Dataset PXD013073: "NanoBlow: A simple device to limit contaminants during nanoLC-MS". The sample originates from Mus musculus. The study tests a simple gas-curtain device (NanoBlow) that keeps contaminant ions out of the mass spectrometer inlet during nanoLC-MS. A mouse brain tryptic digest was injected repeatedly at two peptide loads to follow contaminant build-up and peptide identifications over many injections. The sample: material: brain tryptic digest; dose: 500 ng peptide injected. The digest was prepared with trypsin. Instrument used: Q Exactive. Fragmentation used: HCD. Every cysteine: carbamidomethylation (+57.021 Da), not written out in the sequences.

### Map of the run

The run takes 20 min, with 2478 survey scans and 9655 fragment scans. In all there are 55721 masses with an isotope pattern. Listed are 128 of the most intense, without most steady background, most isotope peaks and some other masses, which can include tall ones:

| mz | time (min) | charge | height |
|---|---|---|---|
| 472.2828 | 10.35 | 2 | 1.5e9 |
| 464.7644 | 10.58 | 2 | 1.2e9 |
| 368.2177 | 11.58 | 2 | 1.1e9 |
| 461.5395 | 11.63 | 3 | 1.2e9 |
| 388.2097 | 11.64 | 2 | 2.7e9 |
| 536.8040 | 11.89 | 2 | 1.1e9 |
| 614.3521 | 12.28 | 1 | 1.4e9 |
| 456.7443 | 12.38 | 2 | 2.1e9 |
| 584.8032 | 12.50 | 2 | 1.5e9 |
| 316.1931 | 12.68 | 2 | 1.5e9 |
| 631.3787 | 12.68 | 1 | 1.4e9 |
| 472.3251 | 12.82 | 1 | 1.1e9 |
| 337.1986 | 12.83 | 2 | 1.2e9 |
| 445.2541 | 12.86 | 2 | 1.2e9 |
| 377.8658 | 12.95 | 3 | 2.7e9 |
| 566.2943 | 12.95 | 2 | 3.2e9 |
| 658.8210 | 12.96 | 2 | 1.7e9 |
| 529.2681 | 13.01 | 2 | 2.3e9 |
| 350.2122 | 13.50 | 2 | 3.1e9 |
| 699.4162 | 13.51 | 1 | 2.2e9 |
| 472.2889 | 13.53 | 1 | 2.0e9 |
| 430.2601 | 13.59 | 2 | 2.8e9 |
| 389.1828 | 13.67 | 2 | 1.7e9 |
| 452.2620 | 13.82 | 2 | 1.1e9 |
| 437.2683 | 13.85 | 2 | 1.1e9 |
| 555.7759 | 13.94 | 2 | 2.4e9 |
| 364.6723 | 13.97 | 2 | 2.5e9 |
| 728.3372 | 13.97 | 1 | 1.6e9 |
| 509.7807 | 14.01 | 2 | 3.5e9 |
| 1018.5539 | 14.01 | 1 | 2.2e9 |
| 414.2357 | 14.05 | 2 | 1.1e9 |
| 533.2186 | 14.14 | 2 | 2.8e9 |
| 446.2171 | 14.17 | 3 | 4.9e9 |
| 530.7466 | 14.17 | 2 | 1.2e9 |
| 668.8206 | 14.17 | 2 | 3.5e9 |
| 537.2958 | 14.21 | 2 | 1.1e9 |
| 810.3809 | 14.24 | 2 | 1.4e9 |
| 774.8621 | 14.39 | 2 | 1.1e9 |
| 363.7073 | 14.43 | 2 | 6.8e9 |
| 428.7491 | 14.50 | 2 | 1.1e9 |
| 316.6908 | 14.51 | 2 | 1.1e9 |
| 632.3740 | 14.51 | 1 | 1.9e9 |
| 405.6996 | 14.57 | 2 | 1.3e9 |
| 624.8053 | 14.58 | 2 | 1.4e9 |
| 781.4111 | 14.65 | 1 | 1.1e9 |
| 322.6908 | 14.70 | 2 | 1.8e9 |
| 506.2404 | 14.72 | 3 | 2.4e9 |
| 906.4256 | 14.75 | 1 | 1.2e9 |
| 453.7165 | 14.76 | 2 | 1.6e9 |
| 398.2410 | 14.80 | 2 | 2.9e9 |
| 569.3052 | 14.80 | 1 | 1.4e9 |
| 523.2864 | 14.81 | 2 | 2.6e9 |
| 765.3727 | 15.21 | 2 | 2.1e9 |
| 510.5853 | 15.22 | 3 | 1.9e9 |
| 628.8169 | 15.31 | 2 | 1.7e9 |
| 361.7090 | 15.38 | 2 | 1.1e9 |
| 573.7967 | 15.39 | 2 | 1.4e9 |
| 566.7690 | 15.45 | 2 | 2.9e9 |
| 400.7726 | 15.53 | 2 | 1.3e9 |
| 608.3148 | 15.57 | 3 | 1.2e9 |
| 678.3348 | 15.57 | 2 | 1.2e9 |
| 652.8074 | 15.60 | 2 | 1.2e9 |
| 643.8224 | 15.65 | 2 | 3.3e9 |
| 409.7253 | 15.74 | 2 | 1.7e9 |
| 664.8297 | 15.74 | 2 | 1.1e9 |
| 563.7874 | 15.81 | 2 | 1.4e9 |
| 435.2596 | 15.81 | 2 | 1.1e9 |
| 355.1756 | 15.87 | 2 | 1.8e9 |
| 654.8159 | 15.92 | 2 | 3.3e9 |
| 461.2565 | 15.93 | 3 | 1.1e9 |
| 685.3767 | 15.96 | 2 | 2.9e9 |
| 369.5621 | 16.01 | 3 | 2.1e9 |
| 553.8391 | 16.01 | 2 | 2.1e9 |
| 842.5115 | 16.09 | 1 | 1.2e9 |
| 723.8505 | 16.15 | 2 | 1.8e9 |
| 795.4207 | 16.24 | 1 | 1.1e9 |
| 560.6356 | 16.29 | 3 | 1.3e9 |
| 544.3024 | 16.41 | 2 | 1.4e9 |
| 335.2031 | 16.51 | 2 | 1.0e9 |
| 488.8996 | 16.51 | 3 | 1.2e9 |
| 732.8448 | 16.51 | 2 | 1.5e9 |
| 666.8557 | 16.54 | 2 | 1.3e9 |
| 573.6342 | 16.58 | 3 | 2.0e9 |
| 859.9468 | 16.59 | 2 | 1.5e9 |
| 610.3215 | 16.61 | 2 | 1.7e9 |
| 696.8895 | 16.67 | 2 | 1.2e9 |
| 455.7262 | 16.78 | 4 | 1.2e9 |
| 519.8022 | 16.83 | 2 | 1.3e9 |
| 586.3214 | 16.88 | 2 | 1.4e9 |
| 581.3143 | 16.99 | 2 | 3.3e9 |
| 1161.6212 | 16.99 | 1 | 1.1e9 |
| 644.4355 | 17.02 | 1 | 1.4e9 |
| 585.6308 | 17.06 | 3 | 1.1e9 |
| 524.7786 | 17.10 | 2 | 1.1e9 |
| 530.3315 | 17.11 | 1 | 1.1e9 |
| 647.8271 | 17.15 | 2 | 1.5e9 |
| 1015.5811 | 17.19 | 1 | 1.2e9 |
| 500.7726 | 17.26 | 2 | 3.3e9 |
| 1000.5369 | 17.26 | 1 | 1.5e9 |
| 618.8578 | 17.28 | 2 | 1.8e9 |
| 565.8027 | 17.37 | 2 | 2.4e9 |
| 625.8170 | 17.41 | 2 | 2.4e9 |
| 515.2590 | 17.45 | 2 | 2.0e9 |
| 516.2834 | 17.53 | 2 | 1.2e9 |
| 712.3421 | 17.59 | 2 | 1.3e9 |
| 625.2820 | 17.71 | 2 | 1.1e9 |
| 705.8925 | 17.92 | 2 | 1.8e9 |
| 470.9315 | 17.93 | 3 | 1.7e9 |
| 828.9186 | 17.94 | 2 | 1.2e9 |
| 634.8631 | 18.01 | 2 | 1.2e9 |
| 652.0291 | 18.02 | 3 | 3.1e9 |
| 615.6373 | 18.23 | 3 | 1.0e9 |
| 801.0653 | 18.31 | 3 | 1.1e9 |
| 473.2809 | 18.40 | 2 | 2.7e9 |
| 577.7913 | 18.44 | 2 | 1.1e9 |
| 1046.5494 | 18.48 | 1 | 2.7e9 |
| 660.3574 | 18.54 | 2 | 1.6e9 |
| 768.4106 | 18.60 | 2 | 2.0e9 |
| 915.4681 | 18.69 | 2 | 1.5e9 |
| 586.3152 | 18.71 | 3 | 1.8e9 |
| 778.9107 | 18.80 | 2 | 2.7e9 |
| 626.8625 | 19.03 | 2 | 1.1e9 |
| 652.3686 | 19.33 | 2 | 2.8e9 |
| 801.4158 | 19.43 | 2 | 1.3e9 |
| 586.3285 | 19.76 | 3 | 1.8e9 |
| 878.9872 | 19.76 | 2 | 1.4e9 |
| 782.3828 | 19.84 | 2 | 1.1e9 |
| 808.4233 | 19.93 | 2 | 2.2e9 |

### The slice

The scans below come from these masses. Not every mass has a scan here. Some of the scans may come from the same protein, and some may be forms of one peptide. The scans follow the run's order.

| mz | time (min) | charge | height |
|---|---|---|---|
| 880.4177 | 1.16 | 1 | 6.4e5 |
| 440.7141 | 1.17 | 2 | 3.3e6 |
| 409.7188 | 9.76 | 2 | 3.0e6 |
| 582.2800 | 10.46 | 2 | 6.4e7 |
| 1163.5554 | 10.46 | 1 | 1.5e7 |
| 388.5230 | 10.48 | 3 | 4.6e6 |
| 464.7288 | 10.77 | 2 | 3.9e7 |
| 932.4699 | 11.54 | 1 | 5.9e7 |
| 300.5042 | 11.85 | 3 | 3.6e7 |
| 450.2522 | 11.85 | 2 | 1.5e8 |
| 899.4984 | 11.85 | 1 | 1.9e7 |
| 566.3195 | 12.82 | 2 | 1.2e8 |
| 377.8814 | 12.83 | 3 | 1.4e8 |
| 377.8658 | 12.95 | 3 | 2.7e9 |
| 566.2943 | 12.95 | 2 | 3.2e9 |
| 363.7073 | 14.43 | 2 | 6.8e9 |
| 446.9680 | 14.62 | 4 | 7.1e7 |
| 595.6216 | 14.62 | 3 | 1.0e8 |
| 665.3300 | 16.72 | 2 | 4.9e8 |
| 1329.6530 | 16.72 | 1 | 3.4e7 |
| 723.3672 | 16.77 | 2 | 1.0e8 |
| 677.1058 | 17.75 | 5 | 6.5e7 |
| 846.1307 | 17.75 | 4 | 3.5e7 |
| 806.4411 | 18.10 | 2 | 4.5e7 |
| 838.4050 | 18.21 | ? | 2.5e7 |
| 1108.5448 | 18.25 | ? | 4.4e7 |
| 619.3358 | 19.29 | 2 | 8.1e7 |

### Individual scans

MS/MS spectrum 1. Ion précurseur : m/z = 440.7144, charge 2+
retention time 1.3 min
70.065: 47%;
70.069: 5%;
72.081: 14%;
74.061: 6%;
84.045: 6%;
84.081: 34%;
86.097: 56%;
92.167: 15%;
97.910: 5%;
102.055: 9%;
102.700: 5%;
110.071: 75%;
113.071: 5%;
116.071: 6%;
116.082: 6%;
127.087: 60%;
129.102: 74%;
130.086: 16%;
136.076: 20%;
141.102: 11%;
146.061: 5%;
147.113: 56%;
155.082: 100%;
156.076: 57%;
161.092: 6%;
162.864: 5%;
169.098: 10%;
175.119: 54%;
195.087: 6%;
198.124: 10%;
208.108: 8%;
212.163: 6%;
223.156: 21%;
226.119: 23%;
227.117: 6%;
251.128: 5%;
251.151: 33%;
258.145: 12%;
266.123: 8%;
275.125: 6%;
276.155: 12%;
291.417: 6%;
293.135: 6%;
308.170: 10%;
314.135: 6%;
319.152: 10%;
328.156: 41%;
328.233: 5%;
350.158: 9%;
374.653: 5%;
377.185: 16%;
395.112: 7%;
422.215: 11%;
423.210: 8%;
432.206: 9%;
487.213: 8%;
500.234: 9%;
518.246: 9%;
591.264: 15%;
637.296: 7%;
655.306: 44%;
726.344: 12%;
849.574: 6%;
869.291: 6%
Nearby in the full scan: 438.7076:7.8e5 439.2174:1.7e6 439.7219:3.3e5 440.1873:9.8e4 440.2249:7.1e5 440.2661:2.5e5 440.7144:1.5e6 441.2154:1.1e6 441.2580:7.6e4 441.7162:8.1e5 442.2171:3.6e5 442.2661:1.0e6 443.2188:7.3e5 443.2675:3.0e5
Candidates, best first:
  GPAPAHGHH (99%)
Labelled peaks: 156.076 (y1), 293.135 (y2), 350.158 (y3), 487.213 (y4), 655.306 (y6), 328.156 (y6^2+), 726.344 (y7), 155.082 (b2), 226.119 (b3), 275.125 (y2-H2O), 208.108 (b3-H2O), 127.087 (a2), 198.124 (a3), 141.102 (PA-CO internal), 169.098 (PA internal), 195.087 (HG internal), 266.123 (AHG internal), 500.234 (PAHGH internal), 70.065 (P immonium), 110.071 (H immonium)

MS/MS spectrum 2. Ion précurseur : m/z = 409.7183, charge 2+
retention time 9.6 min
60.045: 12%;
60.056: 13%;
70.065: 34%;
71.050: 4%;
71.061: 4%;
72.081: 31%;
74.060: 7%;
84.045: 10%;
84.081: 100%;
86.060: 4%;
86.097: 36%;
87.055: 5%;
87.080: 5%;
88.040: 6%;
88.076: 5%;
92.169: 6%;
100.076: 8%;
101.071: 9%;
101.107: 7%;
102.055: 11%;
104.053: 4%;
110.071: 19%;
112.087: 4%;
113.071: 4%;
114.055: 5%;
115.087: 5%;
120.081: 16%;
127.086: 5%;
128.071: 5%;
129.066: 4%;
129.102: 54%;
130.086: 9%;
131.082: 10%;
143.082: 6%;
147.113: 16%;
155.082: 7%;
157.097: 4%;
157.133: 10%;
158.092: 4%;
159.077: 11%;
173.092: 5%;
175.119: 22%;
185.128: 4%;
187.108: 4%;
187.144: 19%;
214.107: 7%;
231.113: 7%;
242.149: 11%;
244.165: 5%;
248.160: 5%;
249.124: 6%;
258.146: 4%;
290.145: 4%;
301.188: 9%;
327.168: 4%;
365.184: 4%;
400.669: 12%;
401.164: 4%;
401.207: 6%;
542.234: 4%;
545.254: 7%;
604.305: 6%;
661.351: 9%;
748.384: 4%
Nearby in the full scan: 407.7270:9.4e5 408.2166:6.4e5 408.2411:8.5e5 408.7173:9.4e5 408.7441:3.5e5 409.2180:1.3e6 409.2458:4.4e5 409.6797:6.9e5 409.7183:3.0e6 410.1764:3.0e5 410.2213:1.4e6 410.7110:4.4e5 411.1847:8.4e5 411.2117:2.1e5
Candidates, best first:
  KEDLEGK (40%)
Labelled peaks: 147.113 (y1), 258.146 (b2), 129.102 (y1-H2O), 130.086 (y1-NH3), 187.108 (y2-NH3), 101.107 (a1), 401.207 (precursor-NH3^2+), 84.045 (E-H2O immonium), 84.081 (K-NH3 immonium), 86.097 (L/I immonium), 88.040 (D immonium), 102.055 (E immonium)

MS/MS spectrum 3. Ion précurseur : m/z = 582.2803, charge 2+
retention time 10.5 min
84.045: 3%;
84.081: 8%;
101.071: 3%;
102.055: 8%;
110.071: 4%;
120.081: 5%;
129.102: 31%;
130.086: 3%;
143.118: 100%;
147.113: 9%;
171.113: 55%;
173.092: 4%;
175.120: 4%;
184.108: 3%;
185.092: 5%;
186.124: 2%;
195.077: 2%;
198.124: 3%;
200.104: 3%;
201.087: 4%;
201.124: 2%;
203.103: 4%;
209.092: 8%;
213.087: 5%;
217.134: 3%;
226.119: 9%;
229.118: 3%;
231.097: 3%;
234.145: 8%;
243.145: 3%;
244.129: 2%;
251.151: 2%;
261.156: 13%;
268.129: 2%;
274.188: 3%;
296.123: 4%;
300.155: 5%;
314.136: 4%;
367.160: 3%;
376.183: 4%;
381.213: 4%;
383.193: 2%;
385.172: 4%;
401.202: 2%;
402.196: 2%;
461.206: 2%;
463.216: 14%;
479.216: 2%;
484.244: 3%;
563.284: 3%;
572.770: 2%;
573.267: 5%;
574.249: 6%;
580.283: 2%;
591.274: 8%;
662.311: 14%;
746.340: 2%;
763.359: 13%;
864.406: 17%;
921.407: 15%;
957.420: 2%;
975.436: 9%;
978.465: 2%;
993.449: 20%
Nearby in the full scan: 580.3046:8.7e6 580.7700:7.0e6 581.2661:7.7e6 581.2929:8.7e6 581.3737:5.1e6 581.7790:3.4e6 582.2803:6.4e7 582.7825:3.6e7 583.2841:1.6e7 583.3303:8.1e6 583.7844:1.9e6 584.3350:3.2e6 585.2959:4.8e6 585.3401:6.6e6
Candidates, best first:
  AVETTAQSDNK (99%)
Labelled peaks: 147.113 (y1), 261.156 (y2), 376.183 (y3), 463.216 (y4), 591.274 (y5), 662.311 (y6), 763.359 (y7), 864.406 (y8), 993.449 (y9), 171.113 (b2), 300.155 (b3), 401.202 (b4), 129.102 (y1-H2O), 130.086 (y1-NH3), 243.145 (y2-H2O), 244.129 (y2-NH3), 574.249 (y5-NH3), 975.436 (y9-H2O), 383.193 (b4-H2O), 484.244 (b5-H2O), 143.118 (a2), 173.092 (TA internal), 185.092 (TT-H2O internal), 200.104 (AQ internal), 201.124 (VE-CO internal), 203.103 (TT internal), 213.087 (ET-H2O internal), 229.118 (VE internal), 231.097 (ET internal), 402.196 (TTAQ internal), 84.045 (E-H2O immonium), 84.081 (K-NH3 immonium), 101.071 (Q immonium), 102.055 (E immonium)

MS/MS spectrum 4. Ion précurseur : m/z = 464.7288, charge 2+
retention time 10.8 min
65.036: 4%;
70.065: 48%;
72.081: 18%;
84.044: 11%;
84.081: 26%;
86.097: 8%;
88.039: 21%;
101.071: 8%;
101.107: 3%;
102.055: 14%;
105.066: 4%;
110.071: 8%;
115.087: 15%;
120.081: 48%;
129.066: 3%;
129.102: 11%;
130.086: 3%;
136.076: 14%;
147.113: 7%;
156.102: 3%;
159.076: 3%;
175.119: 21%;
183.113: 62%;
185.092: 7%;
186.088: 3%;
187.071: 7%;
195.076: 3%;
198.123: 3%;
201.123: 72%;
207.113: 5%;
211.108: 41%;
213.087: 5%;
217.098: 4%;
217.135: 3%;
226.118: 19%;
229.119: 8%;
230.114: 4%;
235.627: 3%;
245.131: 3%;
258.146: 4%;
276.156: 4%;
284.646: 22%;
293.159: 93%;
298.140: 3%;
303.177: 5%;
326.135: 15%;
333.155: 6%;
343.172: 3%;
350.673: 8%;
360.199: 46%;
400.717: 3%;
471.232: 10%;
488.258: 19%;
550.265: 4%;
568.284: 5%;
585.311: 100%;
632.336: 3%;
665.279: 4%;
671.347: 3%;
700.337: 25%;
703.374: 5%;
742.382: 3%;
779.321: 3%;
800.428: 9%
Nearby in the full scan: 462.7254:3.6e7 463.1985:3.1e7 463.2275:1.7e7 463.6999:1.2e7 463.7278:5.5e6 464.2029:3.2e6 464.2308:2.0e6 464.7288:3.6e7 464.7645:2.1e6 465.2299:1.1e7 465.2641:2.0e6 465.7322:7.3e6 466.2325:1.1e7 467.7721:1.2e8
Candidates, best first:
  EVDPQGQR (99%)
Labelled peaks: 175.119 (y1), 303.177 (y2), 360.199 (y3), 488.258 (y4), 585.311 (y5), 293.159 (y5^2+), 700.337 (y6), 350.673 (y6^2+), 229.119 (b2), 343.172 (y3-NH3), 471.232 (y4-NH3), 568.284 (y5-NH3), 284.646 (y5-NH3^2+), 211.108 (b2-H2O), 326.135 (b3-H2O), 102.055 (a1), 201.123 (a2), 185.092 (DP-CO internal), 186.088 (QG internal), 198.123 (PQ-CO internal), 213.087 (DP internal), 226.118 (PQ internal), 70.065 (P immonium), 72.081 (V immonium), 84.044 (E-H2O immonium), 88.039 (D immonium), 101.071 (Q immonium)

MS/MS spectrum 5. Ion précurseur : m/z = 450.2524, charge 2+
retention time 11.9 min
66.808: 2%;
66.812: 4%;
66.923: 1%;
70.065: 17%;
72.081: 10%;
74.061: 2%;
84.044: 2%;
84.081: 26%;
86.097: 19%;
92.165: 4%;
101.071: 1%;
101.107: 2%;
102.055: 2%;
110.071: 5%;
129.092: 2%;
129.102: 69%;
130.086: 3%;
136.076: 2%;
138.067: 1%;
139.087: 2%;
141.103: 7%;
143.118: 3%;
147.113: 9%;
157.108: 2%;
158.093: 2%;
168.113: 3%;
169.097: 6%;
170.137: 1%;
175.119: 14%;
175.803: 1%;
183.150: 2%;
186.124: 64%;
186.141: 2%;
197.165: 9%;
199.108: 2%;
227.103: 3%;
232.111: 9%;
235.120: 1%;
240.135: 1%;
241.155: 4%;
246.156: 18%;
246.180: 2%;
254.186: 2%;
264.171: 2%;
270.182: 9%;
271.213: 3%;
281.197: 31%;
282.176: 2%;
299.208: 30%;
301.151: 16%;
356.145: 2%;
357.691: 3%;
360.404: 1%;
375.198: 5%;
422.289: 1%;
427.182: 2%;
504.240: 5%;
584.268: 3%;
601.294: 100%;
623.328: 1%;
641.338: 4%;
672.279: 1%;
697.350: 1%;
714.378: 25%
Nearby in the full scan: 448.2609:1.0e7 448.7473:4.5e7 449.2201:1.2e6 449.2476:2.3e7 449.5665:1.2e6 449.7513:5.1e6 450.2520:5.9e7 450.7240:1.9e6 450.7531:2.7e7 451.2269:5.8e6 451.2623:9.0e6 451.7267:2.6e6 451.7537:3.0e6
Candidates, best first:
  GKLPEEAR (99%)
Labelled peaks: 175.119 (y1), 246.156 (y2), 375.198 (y3), 504.240 (y4), 601.294 (y5), 301.151 (y5^2+), 714.378 (y6), 357.691 (y6^2+), 186.124 (b2), 299.208 (b3), 157.108 (y1-H2O), 158.093 (y1-NH3), 584.268 (y5-NH3), 697.350 (y6-NH3), 168.113 (b2-H2O), 169.097 (b2-NH3), 281.197 (b3-H2O), 271.213 (a3), 199.108 (PE-CO internal), 227.103 (PE internal), 356.145 (PEE internal), 427.182 (PEEA internal), 70.065 (P immonium), 84.044 (E-H2O immonium), 84.081 (K-NH3 immonium), 86.097 (L/I immonium), 101.107 (K immonium), 102.055 (E immonium)

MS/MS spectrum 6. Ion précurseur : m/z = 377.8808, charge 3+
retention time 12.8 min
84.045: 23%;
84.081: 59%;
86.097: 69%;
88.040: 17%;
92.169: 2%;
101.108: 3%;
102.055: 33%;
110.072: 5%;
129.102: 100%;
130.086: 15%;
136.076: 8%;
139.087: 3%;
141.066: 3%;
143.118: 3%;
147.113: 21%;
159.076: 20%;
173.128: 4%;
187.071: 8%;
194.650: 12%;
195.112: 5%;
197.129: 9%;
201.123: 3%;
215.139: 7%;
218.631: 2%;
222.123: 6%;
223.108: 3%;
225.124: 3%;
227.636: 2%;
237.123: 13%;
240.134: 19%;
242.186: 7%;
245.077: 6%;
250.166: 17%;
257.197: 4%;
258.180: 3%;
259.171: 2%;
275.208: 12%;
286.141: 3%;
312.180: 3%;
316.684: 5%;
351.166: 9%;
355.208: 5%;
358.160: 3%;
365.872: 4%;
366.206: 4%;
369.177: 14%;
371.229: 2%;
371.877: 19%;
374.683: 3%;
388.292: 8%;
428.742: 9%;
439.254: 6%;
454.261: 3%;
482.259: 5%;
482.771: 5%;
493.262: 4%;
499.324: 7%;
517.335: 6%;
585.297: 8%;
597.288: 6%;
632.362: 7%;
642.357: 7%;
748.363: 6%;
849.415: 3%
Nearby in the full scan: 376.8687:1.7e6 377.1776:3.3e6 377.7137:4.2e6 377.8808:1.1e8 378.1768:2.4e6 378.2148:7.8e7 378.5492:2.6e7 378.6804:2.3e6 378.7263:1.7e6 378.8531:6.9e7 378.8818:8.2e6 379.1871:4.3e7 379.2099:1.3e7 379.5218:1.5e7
Candidates, best first:
  EKELDELKK (99%)
Labelled peaks: 147.113 (y1), 275.208 (y2), 388.292 (y3), 194.650 (y3^2+), 517.335 (y4), 259.171 (y4^2+), 632.362 (y5), 316.684 (y5^2+), 493.262 (b8^2+), 129.102 (y1-H2O), 130.086 (y1-NH3), 257.197 (y2-H2O), 258.180 (y2-NH3), 499.324 (y4-H2O), 250.166 (y4-H2O^2+), 428.742 (y7-H2O^2+), 240.134 (b2-H2O), 369.177 (b3-H2O), 482.259 (b4-H2O), 597.288 (b5-H2O), 102.055 (a1), 371.877 (precursor-H2O^3+), 242.186 (LK internal), 245.077 (DE internal), 358.160 (ELD internal), 371.229 (KEL internal), 84.045 (E-H2O immonium), 84.081 (K-NH3 immonium), 86.097 (L/I immonium), 88.040 (D immonium), 101.108 (K immonium)

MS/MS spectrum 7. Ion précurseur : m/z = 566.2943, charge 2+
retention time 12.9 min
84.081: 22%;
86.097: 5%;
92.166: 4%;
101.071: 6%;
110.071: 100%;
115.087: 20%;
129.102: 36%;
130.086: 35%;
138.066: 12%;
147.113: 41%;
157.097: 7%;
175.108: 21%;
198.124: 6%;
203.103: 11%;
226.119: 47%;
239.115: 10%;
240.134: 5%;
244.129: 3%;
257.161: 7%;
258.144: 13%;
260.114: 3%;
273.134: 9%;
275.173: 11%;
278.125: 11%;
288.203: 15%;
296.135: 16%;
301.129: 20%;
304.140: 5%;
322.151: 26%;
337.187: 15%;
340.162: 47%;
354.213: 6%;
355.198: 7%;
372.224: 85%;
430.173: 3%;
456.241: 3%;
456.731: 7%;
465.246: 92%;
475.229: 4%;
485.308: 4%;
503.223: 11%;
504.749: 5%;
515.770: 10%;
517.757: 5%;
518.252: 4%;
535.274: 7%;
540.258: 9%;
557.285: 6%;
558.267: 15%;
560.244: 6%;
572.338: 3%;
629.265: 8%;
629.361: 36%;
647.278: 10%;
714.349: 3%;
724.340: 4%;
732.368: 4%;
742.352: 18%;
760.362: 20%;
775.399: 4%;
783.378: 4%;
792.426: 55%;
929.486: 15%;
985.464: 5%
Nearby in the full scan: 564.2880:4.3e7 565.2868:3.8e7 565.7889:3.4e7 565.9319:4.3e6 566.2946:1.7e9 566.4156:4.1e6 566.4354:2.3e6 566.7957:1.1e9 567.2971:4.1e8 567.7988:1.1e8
Candidates, best first:
  TTHYGSLPQK (99%)
Labelled peaks: 147.113 (y1), 275.173 (y2), 372.224 (y3), 485.308 (y4), 572.338 (y5), 629.361 (y6), 792.426 (y7), 929.486 (y8), 465.246 (y8^2+), 515.770 (y9^2+), 203.103 (b2), 340.162 (b3), 503.223 (b4), 560.244 (b5), 647.278 (b6), 760.362 (b7), 129.102 (y1-H2O), 130.086 (y1-NH3), 257.161 (y2-H2O), 258.144 (y2-NH3), 354.213 (y3-H2O), 355.198 (y3-NH3), 775.399 (y7-NH3), 456.241 (y8-H2O^2+), 456.731 (y8-NH3^2+), 322.151 (b3-H2O), 629.265 (b6-H2O), 742.352 (b7-H2O), 175.108 (a2), 475.229 (a4), 732.368 (a7), 557.285 (precursor-H2O^2+), 198.124 (PQ-CO internal), 226.119 (PQ internal), 239.115 (TH internal), 273.134 (HY-CO internal), 301.129 (HY internal), 84.081 (K-NH3 immonium), 86.097 (L/I immonium), 101.071 (Q immonium), 110.071 (H immonium)

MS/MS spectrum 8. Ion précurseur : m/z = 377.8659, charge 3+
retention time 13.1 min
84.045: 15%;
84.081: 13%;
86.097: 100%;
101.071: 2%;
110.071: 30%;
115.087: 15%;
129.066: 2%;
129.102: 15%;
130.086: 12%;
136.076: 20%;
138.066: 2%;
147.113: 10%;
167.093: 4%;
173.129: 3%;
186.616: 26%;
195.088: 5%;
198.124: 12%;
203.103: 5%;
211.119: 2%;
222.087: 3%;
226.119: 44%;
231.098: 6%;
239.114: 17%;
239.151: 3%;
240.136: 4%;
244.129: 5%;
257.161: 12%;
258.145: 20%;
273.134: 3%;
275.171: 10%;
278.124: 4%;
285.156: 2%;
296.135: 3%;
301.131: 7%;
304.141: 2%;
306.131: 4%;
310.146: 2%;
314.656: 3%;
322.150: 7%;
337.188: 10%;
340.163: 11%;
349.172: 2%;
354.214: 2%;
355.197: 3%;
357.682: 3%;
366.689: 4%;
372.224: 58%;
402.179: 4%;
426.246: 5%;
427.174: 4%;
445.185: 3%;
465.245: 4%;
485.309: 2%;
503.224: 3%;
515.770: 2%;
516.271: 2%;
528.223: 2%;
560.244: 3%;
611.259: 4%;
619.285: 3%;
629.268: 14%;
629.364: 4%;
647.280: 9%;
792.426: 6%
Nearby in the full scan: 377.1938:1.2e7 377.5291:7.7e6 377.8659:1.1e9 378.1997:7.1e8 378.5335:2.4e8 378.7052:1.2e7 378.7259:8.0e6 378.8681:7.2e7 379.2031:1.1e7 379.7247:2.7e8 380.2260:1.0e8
Same neutral mass as scan 7, in a different charge state and at about the same time. Recurring here: that scan's y1, y2, y3, y4, y6, y7, y8^2+ and y9^2+.
Candidates, best first:
  TTHYGSLPQK (99%)
Labelled peaks: 147.113 (y1), 275.171 (y2), 372.224 (y3), 186.616 (y3^2+), 485.309 (y4), 629.364 (y6), 792.426 (y7), 465.245 (y8^2+), 515.770 (y9^2+), 203.103 (b2), 340.163 (b3), 503.224 (b4), 560.244 (b5), 647.280 (b6), 129.102 (y1-H2O), 130.086 (y1-NH3), 257.161 (y2-H2O), 258.145 (y2-NH3), 354.214 (y3-H2O), 355.197 (y3-NH3), 322.150 (b3-H2O), 629.268 (b6-H2O), 619.285 (a6), 198.124 (PQ-CO internal), 211.119 (TH-CO internal), 226.119 (PQ internal), 239.114 (TH internal), 273.134 (HY-CO internal), 301.131 (HY internal), 402.179 (THY internal), 445.185 (HYGS internal), 84.045 (Q-NH3 immonium), 84.081 (K-NH3 immonium), 86.097 (L/I immonium), 101.071 (Q immonium), 110.071 (H immonium), 136.076 (Y immonium), 516.271 (y9^2+ M+1)

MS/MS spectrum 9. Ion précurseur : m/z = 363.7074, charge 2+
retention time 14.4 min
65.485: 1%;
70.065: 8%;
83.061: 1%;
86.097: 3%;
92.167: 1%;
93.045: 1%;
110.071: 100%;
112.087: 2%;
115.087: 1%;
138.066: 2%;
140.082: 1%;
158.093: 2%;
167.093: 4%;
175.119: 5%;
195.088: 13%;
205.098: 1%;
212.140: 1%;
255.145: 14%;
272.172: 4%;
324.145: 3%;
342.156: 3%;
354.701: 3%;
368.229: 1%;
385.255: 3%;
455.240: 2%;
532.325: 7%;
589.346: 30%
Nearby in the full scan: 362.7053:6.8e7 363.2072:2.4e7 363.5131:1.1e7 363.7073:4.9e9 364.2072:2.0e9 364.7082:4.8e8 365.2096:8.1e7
Candidates, best first: none found

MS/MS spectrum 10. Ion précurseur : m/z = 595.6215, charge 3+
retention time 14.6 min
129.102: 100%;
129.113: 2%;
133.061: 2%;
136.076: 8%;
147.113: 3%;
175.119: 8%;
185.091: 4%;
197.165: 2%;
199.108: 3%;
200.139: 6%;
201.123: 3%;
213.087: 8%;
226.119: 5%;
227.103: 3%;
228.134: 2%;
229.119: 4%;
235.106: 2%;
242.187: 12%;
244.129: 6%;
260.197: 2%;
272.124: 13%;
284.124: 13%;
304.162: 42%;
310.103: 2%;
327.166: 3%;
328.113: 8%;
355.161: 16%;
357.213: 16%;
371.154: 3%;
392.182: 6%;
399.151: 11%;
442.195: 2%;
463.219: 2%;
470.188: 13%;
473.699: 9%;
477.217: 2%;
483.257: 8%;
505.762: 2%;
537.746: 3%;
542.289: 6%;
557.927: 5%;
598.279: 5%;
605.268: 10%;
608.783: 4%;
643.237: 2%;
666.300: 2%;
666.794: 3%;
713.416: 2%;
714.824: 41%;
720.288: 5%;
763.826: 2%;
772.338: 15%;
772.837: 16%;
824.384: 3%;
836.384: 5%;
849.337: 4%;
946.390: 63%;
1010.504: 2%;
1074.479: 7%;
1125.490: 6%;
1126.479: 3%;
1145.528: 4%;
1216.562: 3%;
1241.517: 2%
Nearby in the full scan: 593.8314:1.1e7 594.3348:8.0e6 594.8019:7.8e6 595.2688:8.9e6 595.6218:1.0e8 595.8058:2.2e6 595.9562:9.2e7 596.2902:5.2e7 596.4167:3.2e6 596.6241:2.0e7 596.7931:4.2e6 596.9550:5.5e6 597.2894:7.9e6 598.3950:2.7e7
Candidates, best first:
  IKDPDAAKPEDWDER (99%)
Labelled peaks: 175.119 (y1), 304.162 (y2), 605.268 (y4), 720.288 (y5), 849.337 (y6), 946.390 (y7), 473.699 (y7^2+), 1074.479 (y8), 537.746 (y8^2+), 1145.528 (y9), 1216.562 (y10), 608.783 (y10^2+), 666.300 (y11^2+), 714.824 (y12^2+), 772.338 (y13^2+), 836.384 (y14^2+), 557.927 (y14^3+), 242.187 (b2), 357.213 (b3), 763.826 (y13-NH3^2+), 185.091 (DP-CO internal), 199.108 (PE-CO internal), 200.139 (AK internal), 213.087 (DP internal), 227.103 (PE internal), 244.129 (KD internal), 284.124 (PDA internal), 328.113 (DPD internal), 355.161 (PDAA internal), 399.151 (DPDA internal), 483.257 (PDAAK internal), 643.237 (PEDWD internal), 129.113 (R immonium), 772.837 (y13^2+ M+1)

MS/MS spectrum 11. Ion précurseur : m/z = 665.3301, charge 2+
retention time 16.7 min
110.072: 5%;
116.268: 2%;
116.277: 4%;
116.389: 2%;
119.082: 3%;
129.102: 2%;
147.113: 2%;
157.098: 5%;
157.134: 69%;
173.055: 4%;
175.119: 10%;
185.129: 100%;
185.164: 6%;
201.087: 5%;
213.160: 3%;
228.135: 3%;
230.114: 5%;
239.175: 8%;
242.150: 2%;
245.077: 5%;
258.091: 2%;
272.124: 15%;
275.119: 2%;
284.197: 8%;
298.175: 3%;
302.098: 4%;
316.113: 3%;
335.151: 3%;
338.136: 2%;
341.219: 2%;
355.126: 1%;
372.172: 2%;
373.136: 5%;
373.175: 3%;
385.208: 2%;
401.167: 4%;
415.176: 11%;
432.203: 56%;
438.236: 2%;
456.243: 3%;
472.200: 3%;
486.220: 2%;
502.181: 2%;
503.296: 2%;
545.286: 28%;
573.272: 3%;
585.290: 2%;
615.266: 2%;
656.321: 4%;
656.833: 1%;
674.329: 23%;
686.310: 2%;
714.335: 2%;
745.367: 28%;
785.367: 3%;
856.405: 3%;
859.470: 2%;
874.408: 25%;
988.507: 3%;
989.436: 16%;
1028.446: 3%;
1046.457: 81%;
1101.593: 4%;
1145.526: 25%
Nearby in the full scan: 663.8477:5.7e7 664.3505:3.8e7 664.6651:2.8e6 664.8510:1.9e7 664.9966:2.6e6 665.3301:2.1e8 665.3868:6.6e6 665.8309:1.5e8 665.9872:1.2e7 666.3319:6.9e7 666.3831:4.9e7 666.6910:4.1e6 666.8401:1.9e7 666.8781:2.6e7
Candidates, best first:
  ALVGDEAELPCR (99%)
Labelled peaks: 175.119 (y1), 335.151 (y2), 432.203 (y3), 545.286 (y4), 674.329 (y5), 745.367 (y6), 874.408 (y7), 989.436 (y8), 1046.457 (y9), 1145.526 (y10), 573.272 (y10^2+), 185.129 (b2), 284.197 (b3), 341.219 (b4), 456.243 (b5), 585.290 (b6), 656.321 (b7), 785.367 (b8), 415.176 (y3-NH3), 856.405 (y7-H2O), 486.220 (y8-H2O^2+), 1028.446 (y9-H2O), 438.236 (b5-H2O), 157.134 (a2), 129.102 (VG-CO internal), 157.098 (VG internal), 173.055 (GD internal), 185.164 (LV-CO internal), 201.087 (EA internal), 213.160 (LV internal), 245.077 (DE internal), 258.091 (PC internal), 272.124 (VGD internal), 302.098 (GDE internal), 316.113 (DEA internal), 373.136 (GDEA internal), 385.208 (LVGD internal), 401.167 (VGDE internal)

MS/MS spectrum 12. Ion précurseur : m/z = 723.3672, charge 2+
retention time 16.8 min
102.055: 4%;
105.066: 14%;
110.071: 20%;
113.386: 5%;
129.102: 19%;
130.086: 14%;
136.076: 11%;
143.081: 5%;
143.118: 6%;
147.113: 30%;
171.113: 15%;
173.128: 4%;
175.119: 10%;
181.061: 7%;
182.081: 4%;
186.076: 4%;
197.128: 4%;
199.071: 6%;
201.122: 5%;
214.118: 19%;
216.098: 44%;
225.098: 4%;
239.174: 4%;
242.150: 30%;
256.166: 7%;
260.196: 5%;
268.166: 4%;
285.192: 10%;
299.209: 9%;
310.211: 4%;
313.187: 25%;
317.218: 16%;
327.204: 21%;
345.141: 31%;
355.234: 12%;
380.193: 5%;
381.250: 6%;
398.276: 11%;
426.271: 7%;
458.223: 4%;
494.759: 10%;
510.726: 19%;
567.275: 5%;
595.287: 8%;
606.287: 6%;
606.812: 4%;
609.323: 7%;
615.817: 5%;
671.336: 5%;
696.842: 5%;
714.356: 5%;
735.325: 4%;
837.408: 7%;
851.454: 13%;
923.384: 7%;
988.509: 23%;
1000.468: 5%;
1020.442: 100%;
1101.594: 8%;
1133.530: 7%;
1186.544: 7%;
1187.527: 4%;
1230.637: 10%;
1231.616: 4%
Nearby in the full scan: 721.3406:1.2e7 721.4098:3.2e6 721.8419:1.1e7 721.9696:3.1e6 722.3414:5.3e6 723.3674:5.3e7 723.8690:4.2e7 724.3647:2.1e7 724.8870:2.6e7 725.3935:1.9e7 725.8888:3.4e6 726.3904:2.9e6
Candidates, best first:
  SQELHELYEGLK (99%)
Labelled peaks: 147.113 (y1), 260.196 (y2), 317.218 (y3), 609.323 (y5), 851.454 (y7), 988.509 (y8), 494.759 (y8^2+), 1101.594 (y9), 1230.637 (y10), 615.817 (y10^2+), 216.098 (b2), 345.141 (b3), 458.223 (b4), 595.287 (b5), 837.408 (b7), 1000.468 (b8), 1186.544 (b10), 129.102 (y1-H2O), 130.086 (y1-NH3), 299.209 (y3-H2O), 606.812 (y10-H2O^2+), 671.336 (y11-NH3^2+), 199.071 (b2-NH3), 714.356 (precursor-H2O^2+), 143.118 (GL-CO internal), 171.113 (GL internal), 380.193 (ELH internal), 102.055 (E immonium), 110.071 (H immonium), 136.076 (Y immonium)

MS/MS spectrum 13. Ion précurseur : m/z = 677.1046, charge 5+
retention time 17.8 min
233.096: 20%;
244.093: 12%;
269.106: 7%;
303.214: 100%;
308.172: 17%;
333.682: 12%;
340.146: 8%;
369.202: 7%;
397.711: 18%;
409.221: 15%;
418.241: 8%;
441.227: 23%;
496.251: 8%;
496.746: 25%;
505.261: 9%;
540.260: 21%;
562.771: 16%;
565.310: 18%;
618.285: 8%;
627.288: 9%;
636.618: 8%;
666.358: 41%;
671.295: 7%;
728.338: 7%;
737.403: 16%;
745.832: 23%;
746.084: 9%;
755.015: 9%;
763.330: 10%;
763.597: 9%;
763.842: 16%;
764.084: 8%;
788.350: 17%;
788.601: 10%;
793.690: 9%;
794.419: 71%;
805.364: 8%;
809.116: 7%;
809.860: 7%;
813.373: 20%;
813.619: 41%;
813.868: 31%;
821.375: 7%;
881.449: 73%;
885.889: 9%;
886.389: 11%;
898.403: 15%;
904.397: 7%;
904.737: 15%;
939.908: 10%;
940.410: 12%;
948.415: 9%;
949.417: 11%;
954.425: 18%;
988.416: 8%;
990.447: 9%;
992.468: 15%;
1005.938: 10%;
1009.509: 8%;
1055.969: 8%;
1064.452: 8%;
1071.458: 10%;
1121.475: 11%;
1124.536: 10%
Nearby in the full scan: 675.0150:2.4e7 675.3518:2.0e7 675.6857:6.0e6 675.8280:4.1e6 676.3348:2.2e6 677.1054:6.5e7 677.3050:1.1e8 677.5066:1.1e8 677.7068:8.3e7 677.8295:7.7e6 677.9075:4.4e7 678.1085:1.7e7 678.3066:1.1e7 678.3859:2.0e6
Candidates, best first:
  MTVAHMWFDNQIHEADTTEDQSGATFDKR (99%)
Labelled peaks: 303.214 (y2), 418.241 (y3), 565.310 (y4), 666.358 (y5), 333.682 (y5^2+), 737.403 (y6), 369.202 (y6^2+), 794.419 (y7), 397.711 (y7^2+), 881.449 (y8), 441.227 (y8^2+), 1009.509 (y9), 505.261 (y9^2+), 1124.536 (y10), 562.771 (y10^2+), 627.288 (y11^2+), 728.338 (y13^2+), 821.375 (y15^2+), 885.889 (y16^2+), 954.425 (y17^2+), 636.618 (y17^3+), 755.015 (y20^3+), 904.397 (y23^3+), 233.096 (b2), 540.260 (b5), 671.295 (b6), 496.251 (y9-H2O^2+), 496.746 (y9-NH3^2+), 618.285 (y11-H2O^2+), 1005.938 (b17-NH3^2+), 1055.969 (b18-H2O^2+), 244.093 (DQ internal), 269.106 (HM internal), 308.172 (VAH internal), 340.146 (AHM internal), 409.221 (TVAH internal), 886.389 (y16^2+ M+1), 904.737 (y23^3+ M+1)

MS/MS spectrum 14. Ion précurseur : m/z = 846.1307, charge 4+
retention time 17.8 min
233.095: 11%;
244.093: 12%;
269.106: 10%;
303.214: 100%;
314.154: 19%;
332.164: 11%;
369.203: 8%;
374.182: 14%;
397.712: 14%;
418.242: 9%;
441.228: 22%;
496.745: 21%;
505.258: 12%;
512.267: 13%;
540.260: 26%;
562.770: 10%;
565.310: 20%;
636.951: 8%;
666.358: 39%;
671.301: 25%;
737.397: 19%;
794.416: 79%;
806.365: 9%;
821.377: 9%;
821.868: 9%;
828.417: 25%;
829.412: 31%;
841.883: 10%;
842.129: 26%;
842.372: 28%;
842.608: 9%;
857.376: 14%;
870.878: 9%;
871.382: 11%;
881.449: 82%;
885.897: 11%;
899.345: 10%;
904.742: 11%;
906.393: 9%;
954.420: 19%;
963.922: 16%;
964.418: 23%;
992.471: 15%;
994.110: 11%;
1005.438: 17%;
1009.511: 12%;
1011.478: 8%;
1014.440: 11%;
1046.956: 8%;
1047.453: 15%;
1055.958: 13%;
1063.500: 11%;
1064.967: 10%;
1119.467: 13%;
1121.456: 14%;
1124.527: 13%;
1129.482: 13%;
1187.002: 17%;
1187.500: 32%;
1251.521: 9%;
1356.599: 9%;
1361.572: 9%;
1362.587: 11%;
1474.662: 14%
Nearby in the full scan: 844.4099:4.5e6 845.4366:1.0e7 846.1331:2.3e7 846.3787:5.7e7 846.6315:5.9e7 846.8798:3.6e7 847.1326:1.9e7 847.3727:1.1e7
The same neutral mass as scan 13, at another charge and at about the same time. Recurring here: that scan's y8^2+, y9, y9^2+, y10, y10^2+, y15^2+, y16^2+ and y17^2+.
Candidates, best first:
  MTVAHMWFDNQIHEADTTEDQSGATFDKR (99%)
Labelled peaks: 303.214 (y2), 418.242 (y3), 565.310 (y4), 666.358 (y5), 737.397 (y6), 369.203 (y6^2+), 794.416 (y7), 397.712 (y7^2+), 881.449 (y8), 441.228 (y8^2+), 1009.511 (y9), 505.258 (y9^2+), 1124.527 (y10), 562.770 (y10^2+), 821.377 (y15^2+), 885.897 (y16^2+), 954.420 (y17^2+), 842.372 (y22^3+), 233.095 (b2), 332.164 (b3), 540.260 (b5), 671.301 (b6), 857.376 (b7), 1119.467 (b9), 1361.572 (b11), 1474.662 (b12), 806.365 (b13^2+), 870.878 (b14^2+), 906.393 (b15^2+), 963.922 (b16^2+), 1014.440 (b17^2+), 1064.967 (b18^2+), 1129.482 (b19^2+), 1187.002 (b20^2+), 992.471 (y9-NH3), 496.745 (y9-NH3^2+), 314.154 (b3-H2O), 1005.438 (b17-H2O^2+), 1055.958 (b18-H2O^2+), 512.267 (a5), 841.883 (precursor-NH3^4+), 244.093 (DQ internal), 269.106 (HM internal), 842.129 (precursor-NH3^4+ M+1), 871.382 (b14^2+ M+1), 964.418 (b16^2+ M+1), 1187.500 (b20^2+ M+1), 1362.587 (b11 M+1)

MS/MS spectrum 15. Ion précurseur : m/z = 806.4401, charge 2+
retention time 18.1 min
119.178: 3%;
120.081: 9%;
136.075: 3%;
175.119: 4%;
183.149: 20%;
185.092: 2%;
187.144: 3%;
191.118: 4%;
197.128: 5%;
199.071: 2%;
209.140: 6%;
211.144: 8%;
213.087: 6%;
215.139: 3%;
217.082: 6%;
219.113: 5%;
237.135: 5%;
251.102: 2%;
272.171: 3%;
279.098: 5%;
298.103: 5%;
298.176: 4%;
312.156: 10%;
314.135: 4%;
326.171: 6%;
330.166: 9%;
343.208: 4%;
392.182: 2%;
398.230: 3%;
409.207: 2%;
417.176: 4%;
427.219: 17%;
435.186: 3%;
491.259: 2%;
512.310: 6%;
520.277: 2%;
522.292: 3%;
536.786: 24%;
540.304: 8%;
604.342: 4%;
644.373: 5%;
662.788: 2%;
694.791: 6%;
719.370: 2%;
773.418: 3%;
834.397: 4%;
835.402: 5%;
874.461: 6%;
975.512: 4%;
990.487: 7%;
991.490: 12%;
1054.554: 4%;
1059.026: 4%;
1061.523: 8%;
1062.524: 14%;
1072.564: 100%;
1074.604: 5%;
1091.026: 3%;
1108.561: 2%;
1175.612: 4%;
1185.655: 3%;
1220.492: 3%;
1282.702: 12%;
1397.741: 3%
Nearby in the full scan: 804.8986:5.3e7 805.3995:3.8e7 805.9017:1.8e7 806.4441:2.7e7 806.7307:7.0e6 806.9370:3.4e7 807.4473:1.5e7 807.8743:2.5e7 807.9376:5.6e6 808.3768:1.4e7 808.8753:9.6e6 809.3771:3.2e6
Candidates, best first:
  LTDPIPTTETSIAPR (90%)
Labelled peaks: 175.119 (y1), 272.171 (y2), 343.208 (y3), 644.373 (y6), 773.418 (y7), 874.461 (y8), 975.512 (y9), 1072.564 (y10), 536.786 (y10^2+), 1185.655 (y11), 1282.702 (y12), 215.139 (b2), 330.166 (b3), 427.219 (b4), 540.304 (b5), 1054.554 (y10-H2O), 197.128 (b2-H2O), 312.156 (b3-H2O), 409.207 (b4-H2O), 522.292 (b5-H2O), 187.144 (a2), 512.310 (a5), 183.149 (PI-CO internal), 185.092 (DP-CO internal), 199.071 (TD-H2O internal), 211.144 (PI internal), 213.087 (DP internal), 217.082 (TD internal), 314.135 (TDP internal), 326.171 (DPI internal)
Probable second peptide in the scan: FASEIAGVDDLGTTGR, charge 2, m/z 804.90; its peaks: 219.113 (b2), 435.186 (b4), 491.259 (y5), 604.342 (y6), 719.370 (y7), 834.397 (y8), 990.487 (y10), 1061.523 (y11)

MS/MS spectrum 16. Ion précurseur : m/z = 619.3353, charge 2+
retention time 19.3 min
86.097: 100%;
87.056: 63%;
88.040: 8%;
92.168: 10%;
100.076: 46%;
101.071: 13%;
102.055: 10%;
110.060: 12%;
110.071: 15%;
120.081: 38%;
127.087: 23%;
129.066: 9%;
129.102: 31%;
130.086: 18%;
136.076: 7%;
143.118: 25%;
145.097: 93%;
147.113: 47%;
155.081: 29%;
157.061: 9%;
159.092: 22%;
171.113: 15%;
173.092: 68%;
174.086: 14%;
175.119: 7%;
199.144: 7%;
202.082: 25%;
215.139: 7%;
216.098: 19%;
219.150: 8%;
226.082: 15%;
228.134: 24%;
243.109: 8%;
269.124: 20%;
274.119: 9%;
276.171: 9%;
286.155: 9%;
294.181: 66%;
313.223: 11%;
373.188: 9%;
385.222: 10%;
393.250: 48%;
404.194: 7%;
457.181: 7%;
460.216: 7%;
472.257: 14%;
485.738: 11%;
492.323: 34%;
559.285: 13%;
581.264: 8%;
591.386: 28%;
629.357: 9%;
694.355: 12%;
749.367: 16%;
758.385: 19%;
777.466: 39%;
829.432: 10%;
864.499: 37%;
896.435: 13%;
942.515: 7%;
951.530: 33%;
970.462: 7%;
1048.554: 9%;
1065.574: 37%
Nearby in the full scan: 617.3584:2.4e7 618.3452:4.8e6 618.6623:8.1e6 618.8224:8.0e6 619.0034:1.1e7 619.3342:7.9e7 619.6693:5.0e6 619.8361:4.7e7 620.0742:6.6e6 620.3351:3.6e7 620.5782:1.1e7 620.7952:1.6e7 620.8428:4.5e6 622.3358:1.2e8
Candidates, best first:
  ATNSSWVVVFK (99%)
Labelled peaks: 147.113 (y1), 294.181 (y2), 393.250 (y3), 492.323 (y4), 591.386 (y5), 777.466 (y6), 864.499 (y7), 951.530 (y8), 1065.574 (y9), 173.092 (b2), 129.102 (y1-H2O), 130.086 (y1-NH3), 276.171 (y2-H2O), 1048.554 (y9-NH3), 155.081 (b2-H2O), 269.124 (b3-H2O), 145.097 (a2), 174.086 (NS-CO internal), 199.144 (VV internal), 202.082 (NS internal), 216.098 (TN internal), 274.119 (SW internal), 286.155 (WV internal), 373.188 (SWV internal), 385.222 (WVV internal), 460.216 (SSWV internal), 472.257 (SWVV internal), 87.056 (N immonium), 120.081 (F immonium), 159.092 (W immonium)

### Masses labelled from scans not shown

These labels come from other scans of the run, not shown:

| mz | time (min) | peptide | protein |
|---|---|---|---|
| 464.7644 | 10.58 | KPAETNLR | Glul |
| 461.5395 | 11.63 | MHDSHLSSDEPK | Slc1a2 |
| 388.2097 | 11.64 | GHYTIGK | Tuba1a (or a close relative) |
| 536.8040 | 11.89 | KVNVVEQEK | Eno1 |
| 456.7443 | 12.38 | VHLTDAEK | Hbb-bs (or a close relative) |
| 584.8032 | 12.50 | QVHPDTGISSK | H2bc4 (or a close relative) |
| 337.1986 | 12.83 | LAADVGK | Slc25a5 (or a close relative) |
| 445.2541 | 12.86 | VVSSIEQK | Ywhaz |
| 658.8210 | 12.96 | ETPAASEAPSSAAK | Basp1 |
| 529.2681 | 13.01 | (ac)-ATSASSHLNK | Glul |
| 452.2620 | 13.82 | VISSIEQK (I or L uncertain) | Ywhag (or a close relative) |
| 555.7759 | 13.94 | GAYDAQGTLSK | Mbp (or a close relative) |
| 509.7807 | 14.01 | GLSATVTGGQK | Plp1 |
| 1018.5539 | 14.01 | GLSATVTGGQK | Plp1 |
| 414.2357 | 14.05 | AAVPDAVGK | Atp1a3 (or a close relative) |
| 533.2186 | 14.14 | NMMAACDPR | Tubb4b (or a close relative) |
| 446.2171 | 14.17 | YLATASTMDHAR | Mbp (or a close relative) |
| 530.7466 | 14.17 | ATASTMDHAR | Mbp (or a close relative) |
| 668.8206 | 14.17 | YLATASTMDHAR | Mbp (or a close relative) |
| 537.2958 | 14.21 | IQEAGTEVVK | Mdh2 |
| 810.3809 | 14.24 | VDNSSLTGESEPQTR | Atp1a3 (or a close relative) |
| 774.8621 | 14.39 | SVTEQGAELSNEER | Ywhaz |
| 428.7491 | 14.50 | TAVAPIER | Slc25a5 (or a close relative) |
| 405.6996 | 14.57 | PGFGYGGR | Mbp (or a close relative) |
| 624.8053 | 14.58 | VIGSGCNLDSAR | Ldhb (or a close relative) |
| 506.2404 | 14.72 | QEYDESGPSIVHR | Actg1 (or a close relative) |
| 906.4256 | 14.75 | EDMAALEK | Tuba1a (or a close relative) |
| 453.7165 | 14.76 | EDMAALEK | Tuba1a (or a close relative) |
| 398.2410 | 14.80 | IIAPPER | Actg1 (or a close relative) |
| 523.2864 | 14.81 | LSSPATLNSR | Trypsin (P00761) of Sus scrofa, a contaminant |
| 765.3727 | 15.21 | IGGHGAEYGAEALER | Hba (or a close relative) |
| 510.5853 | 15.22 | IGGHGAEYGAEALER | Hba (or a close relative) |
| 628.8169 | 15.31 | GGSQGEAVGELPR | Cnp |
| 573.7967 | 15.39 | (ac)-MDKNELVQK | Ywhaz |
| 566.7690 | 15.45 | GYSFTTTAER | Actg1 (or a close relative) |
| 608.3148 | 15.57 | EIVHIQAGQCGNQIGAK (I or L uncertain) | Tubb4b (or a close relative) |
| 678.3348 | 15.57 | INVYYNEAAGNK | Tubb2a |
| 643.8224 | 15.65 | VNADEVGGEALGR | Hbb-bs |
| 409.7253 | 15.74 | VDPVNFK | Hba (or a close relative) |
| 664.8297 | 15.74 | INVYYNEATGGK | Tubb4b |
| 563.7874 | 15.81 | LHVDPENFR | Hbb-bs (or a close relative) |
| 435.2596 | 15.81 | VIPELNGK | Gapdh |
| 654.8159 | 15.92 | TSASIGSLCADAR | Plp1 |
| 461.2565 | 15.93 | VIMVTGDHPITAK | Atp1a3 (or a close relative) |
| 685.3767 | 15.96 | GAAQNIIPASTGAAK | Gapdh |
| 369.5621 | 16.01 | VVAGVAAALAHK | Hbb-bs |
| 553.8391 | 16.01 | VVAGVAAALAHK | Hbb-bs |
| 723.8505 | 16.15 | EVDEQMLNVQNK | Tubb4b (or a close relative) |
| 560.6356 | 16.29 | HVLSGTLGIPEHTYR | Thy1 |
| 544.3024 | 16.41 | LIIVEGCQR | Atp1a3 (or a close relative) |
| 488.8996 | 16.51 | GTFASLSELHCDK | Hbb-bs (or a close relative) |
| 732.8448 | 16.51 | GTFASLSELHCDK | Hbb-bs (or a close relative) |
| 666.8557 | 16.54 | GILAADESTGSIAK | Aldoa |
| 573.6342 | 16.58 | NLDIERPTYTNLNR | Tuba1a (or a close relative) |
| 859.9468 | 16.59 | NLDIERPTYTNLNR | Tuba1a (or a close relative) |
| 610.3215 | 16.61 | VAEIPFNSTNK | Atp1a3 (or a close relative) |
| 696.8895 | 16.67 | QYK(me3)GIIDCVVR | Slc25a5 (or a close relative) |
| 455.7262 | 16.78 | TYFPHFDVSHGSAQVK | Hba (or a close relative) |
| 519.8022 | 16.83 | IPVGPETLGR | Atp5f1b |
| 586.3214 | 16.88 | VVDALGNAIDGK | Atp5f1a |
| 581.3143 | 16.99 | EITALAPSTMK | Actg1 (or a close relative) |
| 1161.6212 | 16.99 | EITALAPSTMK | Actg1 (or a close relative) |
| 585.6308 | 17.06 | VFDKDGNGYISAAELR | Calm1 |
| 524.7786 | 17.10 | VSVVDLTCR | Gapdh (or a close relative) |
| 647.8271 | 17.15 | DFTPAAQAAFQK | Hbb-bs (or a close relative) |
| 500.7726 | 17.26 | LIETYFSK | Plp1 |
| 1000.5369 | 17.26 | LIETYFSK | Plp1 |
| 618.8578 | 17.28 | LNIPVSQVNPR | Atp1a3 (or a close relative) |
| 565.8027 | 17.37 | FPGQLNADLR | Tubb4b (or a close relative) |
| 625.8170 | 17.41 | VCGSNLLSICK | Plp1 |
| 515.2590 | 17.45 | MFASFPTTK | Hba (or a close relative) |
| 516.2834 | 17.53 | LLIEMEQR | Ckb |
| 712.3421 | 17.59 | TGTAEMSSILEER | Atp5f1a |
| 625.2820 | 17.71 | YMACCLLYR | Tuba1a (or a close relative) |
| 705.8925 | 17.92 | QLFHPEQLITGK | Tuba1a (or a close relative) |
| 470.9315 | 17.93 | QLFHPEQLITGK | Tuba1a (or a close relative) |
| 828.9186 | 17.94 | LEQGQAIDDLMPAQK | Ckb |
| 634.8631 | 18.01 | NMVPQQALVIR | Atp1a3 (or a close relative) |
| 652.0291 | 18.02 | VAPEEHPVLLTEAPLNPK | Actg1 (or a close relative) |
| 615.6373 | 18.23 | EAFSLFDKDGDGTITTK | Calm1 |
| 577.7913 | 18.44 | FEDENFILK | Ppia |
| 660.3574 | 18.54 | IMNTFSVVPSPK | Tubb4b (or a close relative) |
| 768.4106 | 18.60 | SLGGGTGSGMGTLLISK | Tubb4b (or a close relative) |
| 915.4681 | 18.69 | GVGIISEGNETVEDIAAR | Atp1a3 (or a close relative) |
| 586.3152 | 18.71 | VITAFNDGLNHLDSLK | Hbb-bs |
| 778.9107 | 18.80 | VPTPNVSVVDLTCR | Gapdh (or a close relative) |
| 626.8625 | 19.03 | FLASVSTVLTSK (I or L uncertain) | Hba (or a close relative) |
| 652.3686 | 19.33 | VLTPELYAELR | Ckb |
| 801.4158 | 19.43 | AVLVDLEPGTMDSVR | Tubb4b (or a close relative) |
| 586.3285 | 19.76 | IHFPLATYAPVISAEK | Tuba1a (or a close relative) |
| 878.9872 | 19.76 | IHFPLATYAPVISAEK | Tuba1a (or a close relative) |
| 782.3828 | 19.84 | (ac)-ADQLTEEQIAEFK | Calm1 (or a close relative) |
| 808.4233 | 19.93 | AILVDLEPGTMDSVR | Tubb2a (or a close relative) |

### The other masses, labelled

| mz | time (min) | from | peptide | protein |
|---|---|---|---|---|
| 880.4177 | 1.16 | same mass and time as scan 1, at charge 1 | GPAPAHGHH | Atp5mj |
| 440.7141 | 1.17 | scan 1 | GPAPAHGHH | Atp5mj |
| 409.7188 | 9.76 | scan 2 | KEDLEGK (only a guess) | Hsph1, if the peptide is right |
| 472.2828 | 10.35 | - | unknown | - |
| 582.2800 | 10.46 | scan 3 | AVETTAQSDNK | Atp6v1a |
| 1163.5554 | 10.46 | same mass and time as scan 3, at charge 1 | AVETTAQSDNK | Atp6v1a |
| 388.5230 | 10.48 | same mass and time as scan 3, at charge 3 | AVETTAQSDNK | Atp6v1a |
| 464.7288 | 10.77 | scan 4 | EVDPQGQR | Dnm1 |
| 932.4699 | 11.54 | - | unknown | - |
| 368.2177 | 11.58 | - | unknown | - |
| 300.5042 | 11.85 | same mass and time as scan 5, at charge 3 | GKLPEEAR | Gpi |
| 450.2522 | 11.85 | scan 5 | GKLPEEAR | Gpi |
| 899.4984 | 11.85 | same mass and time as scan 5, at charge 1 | GKLPEEAR | Gpi |
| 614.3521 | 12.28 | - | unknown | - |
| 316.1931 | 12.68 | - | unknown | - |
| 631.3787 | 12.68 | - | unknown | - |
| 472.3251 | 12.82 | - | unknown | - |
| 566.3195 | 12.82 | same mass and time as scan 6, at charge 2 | EKELDELKK | Atp1a2 |
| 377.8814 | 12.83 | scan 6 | EKELDELKK | Atp1a2 |
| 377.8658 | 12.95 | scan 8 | TTHYGSLPQK | Mbp (or a close relative) |
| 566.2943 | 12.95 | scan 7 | TTHYGSLPQK | Mbp (or a close relative) |
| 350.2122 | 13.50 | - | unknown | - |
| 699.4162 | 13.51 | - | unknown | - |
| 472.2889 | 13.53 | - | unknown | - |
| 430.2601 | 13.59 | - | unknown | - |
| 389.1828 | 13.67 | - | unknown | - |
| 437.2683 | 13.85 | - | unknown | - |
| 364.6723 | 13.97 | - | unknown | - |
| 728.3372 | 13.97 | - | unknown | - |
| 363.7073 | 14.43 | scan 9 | unknown | - |
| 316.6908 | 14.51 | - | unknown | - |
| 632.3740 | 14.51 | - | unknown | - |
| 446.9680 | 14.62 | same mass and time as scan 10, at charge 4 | IKDPDAAKPEDWDER | Calr |
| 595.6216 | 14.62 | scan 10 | IKDPDAAKPEDWDER | Calr |
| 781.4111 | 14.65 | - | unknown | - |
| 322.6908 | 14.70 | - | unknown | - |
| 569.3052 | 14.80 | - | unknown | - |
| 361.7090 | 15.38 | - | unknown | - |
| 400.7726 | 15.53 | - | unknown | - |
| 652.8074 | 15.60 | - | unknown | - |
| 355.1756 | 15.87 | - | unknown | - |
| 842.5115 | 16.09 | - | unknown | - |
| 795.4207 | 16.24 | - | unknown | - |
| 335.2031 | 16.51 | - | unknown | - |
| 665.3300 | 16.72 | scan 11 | ALVGDEAELPCR | Mog |
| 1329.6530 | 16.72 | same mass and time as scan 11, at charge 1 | ALVGDEAELPCR | Mog |
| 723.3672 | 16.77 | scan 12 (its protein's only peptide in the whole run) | SQELHELYEGLK | Pdxk (rests on one peptide) |
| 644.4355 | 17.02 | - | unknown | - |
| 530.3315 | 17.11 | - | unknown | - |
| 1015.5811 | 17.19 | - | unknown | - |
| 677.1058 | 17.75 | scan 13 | MTVAHMWFDNQIHEADTTEDQSGATFDKR | Atp1a2 |
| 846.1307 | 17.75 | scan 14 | MTVAHMWFDNQIHEADTTEDQSGATFDKR | Atp1a2 |
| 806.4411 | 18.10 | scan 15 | LTDPIPTTETSIAPR | Aak1 |
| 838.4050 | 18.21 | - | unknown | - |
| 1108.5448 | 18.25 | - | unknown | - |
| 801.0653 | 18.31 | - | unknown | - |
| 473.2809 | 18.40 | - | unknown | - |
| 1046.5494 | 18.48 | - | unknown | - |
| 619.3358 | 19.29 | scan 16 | ATNSSWVVVFK | Snap91 |

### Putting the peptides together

- Scans 6, 13 and 14: 2 peptides of Sodium/potassium-transporting ATPase subunit alpha-2 (Atp1a2, Q6PIE5). These scans cover residues 27-35 and 384-412 of its 1020 residues.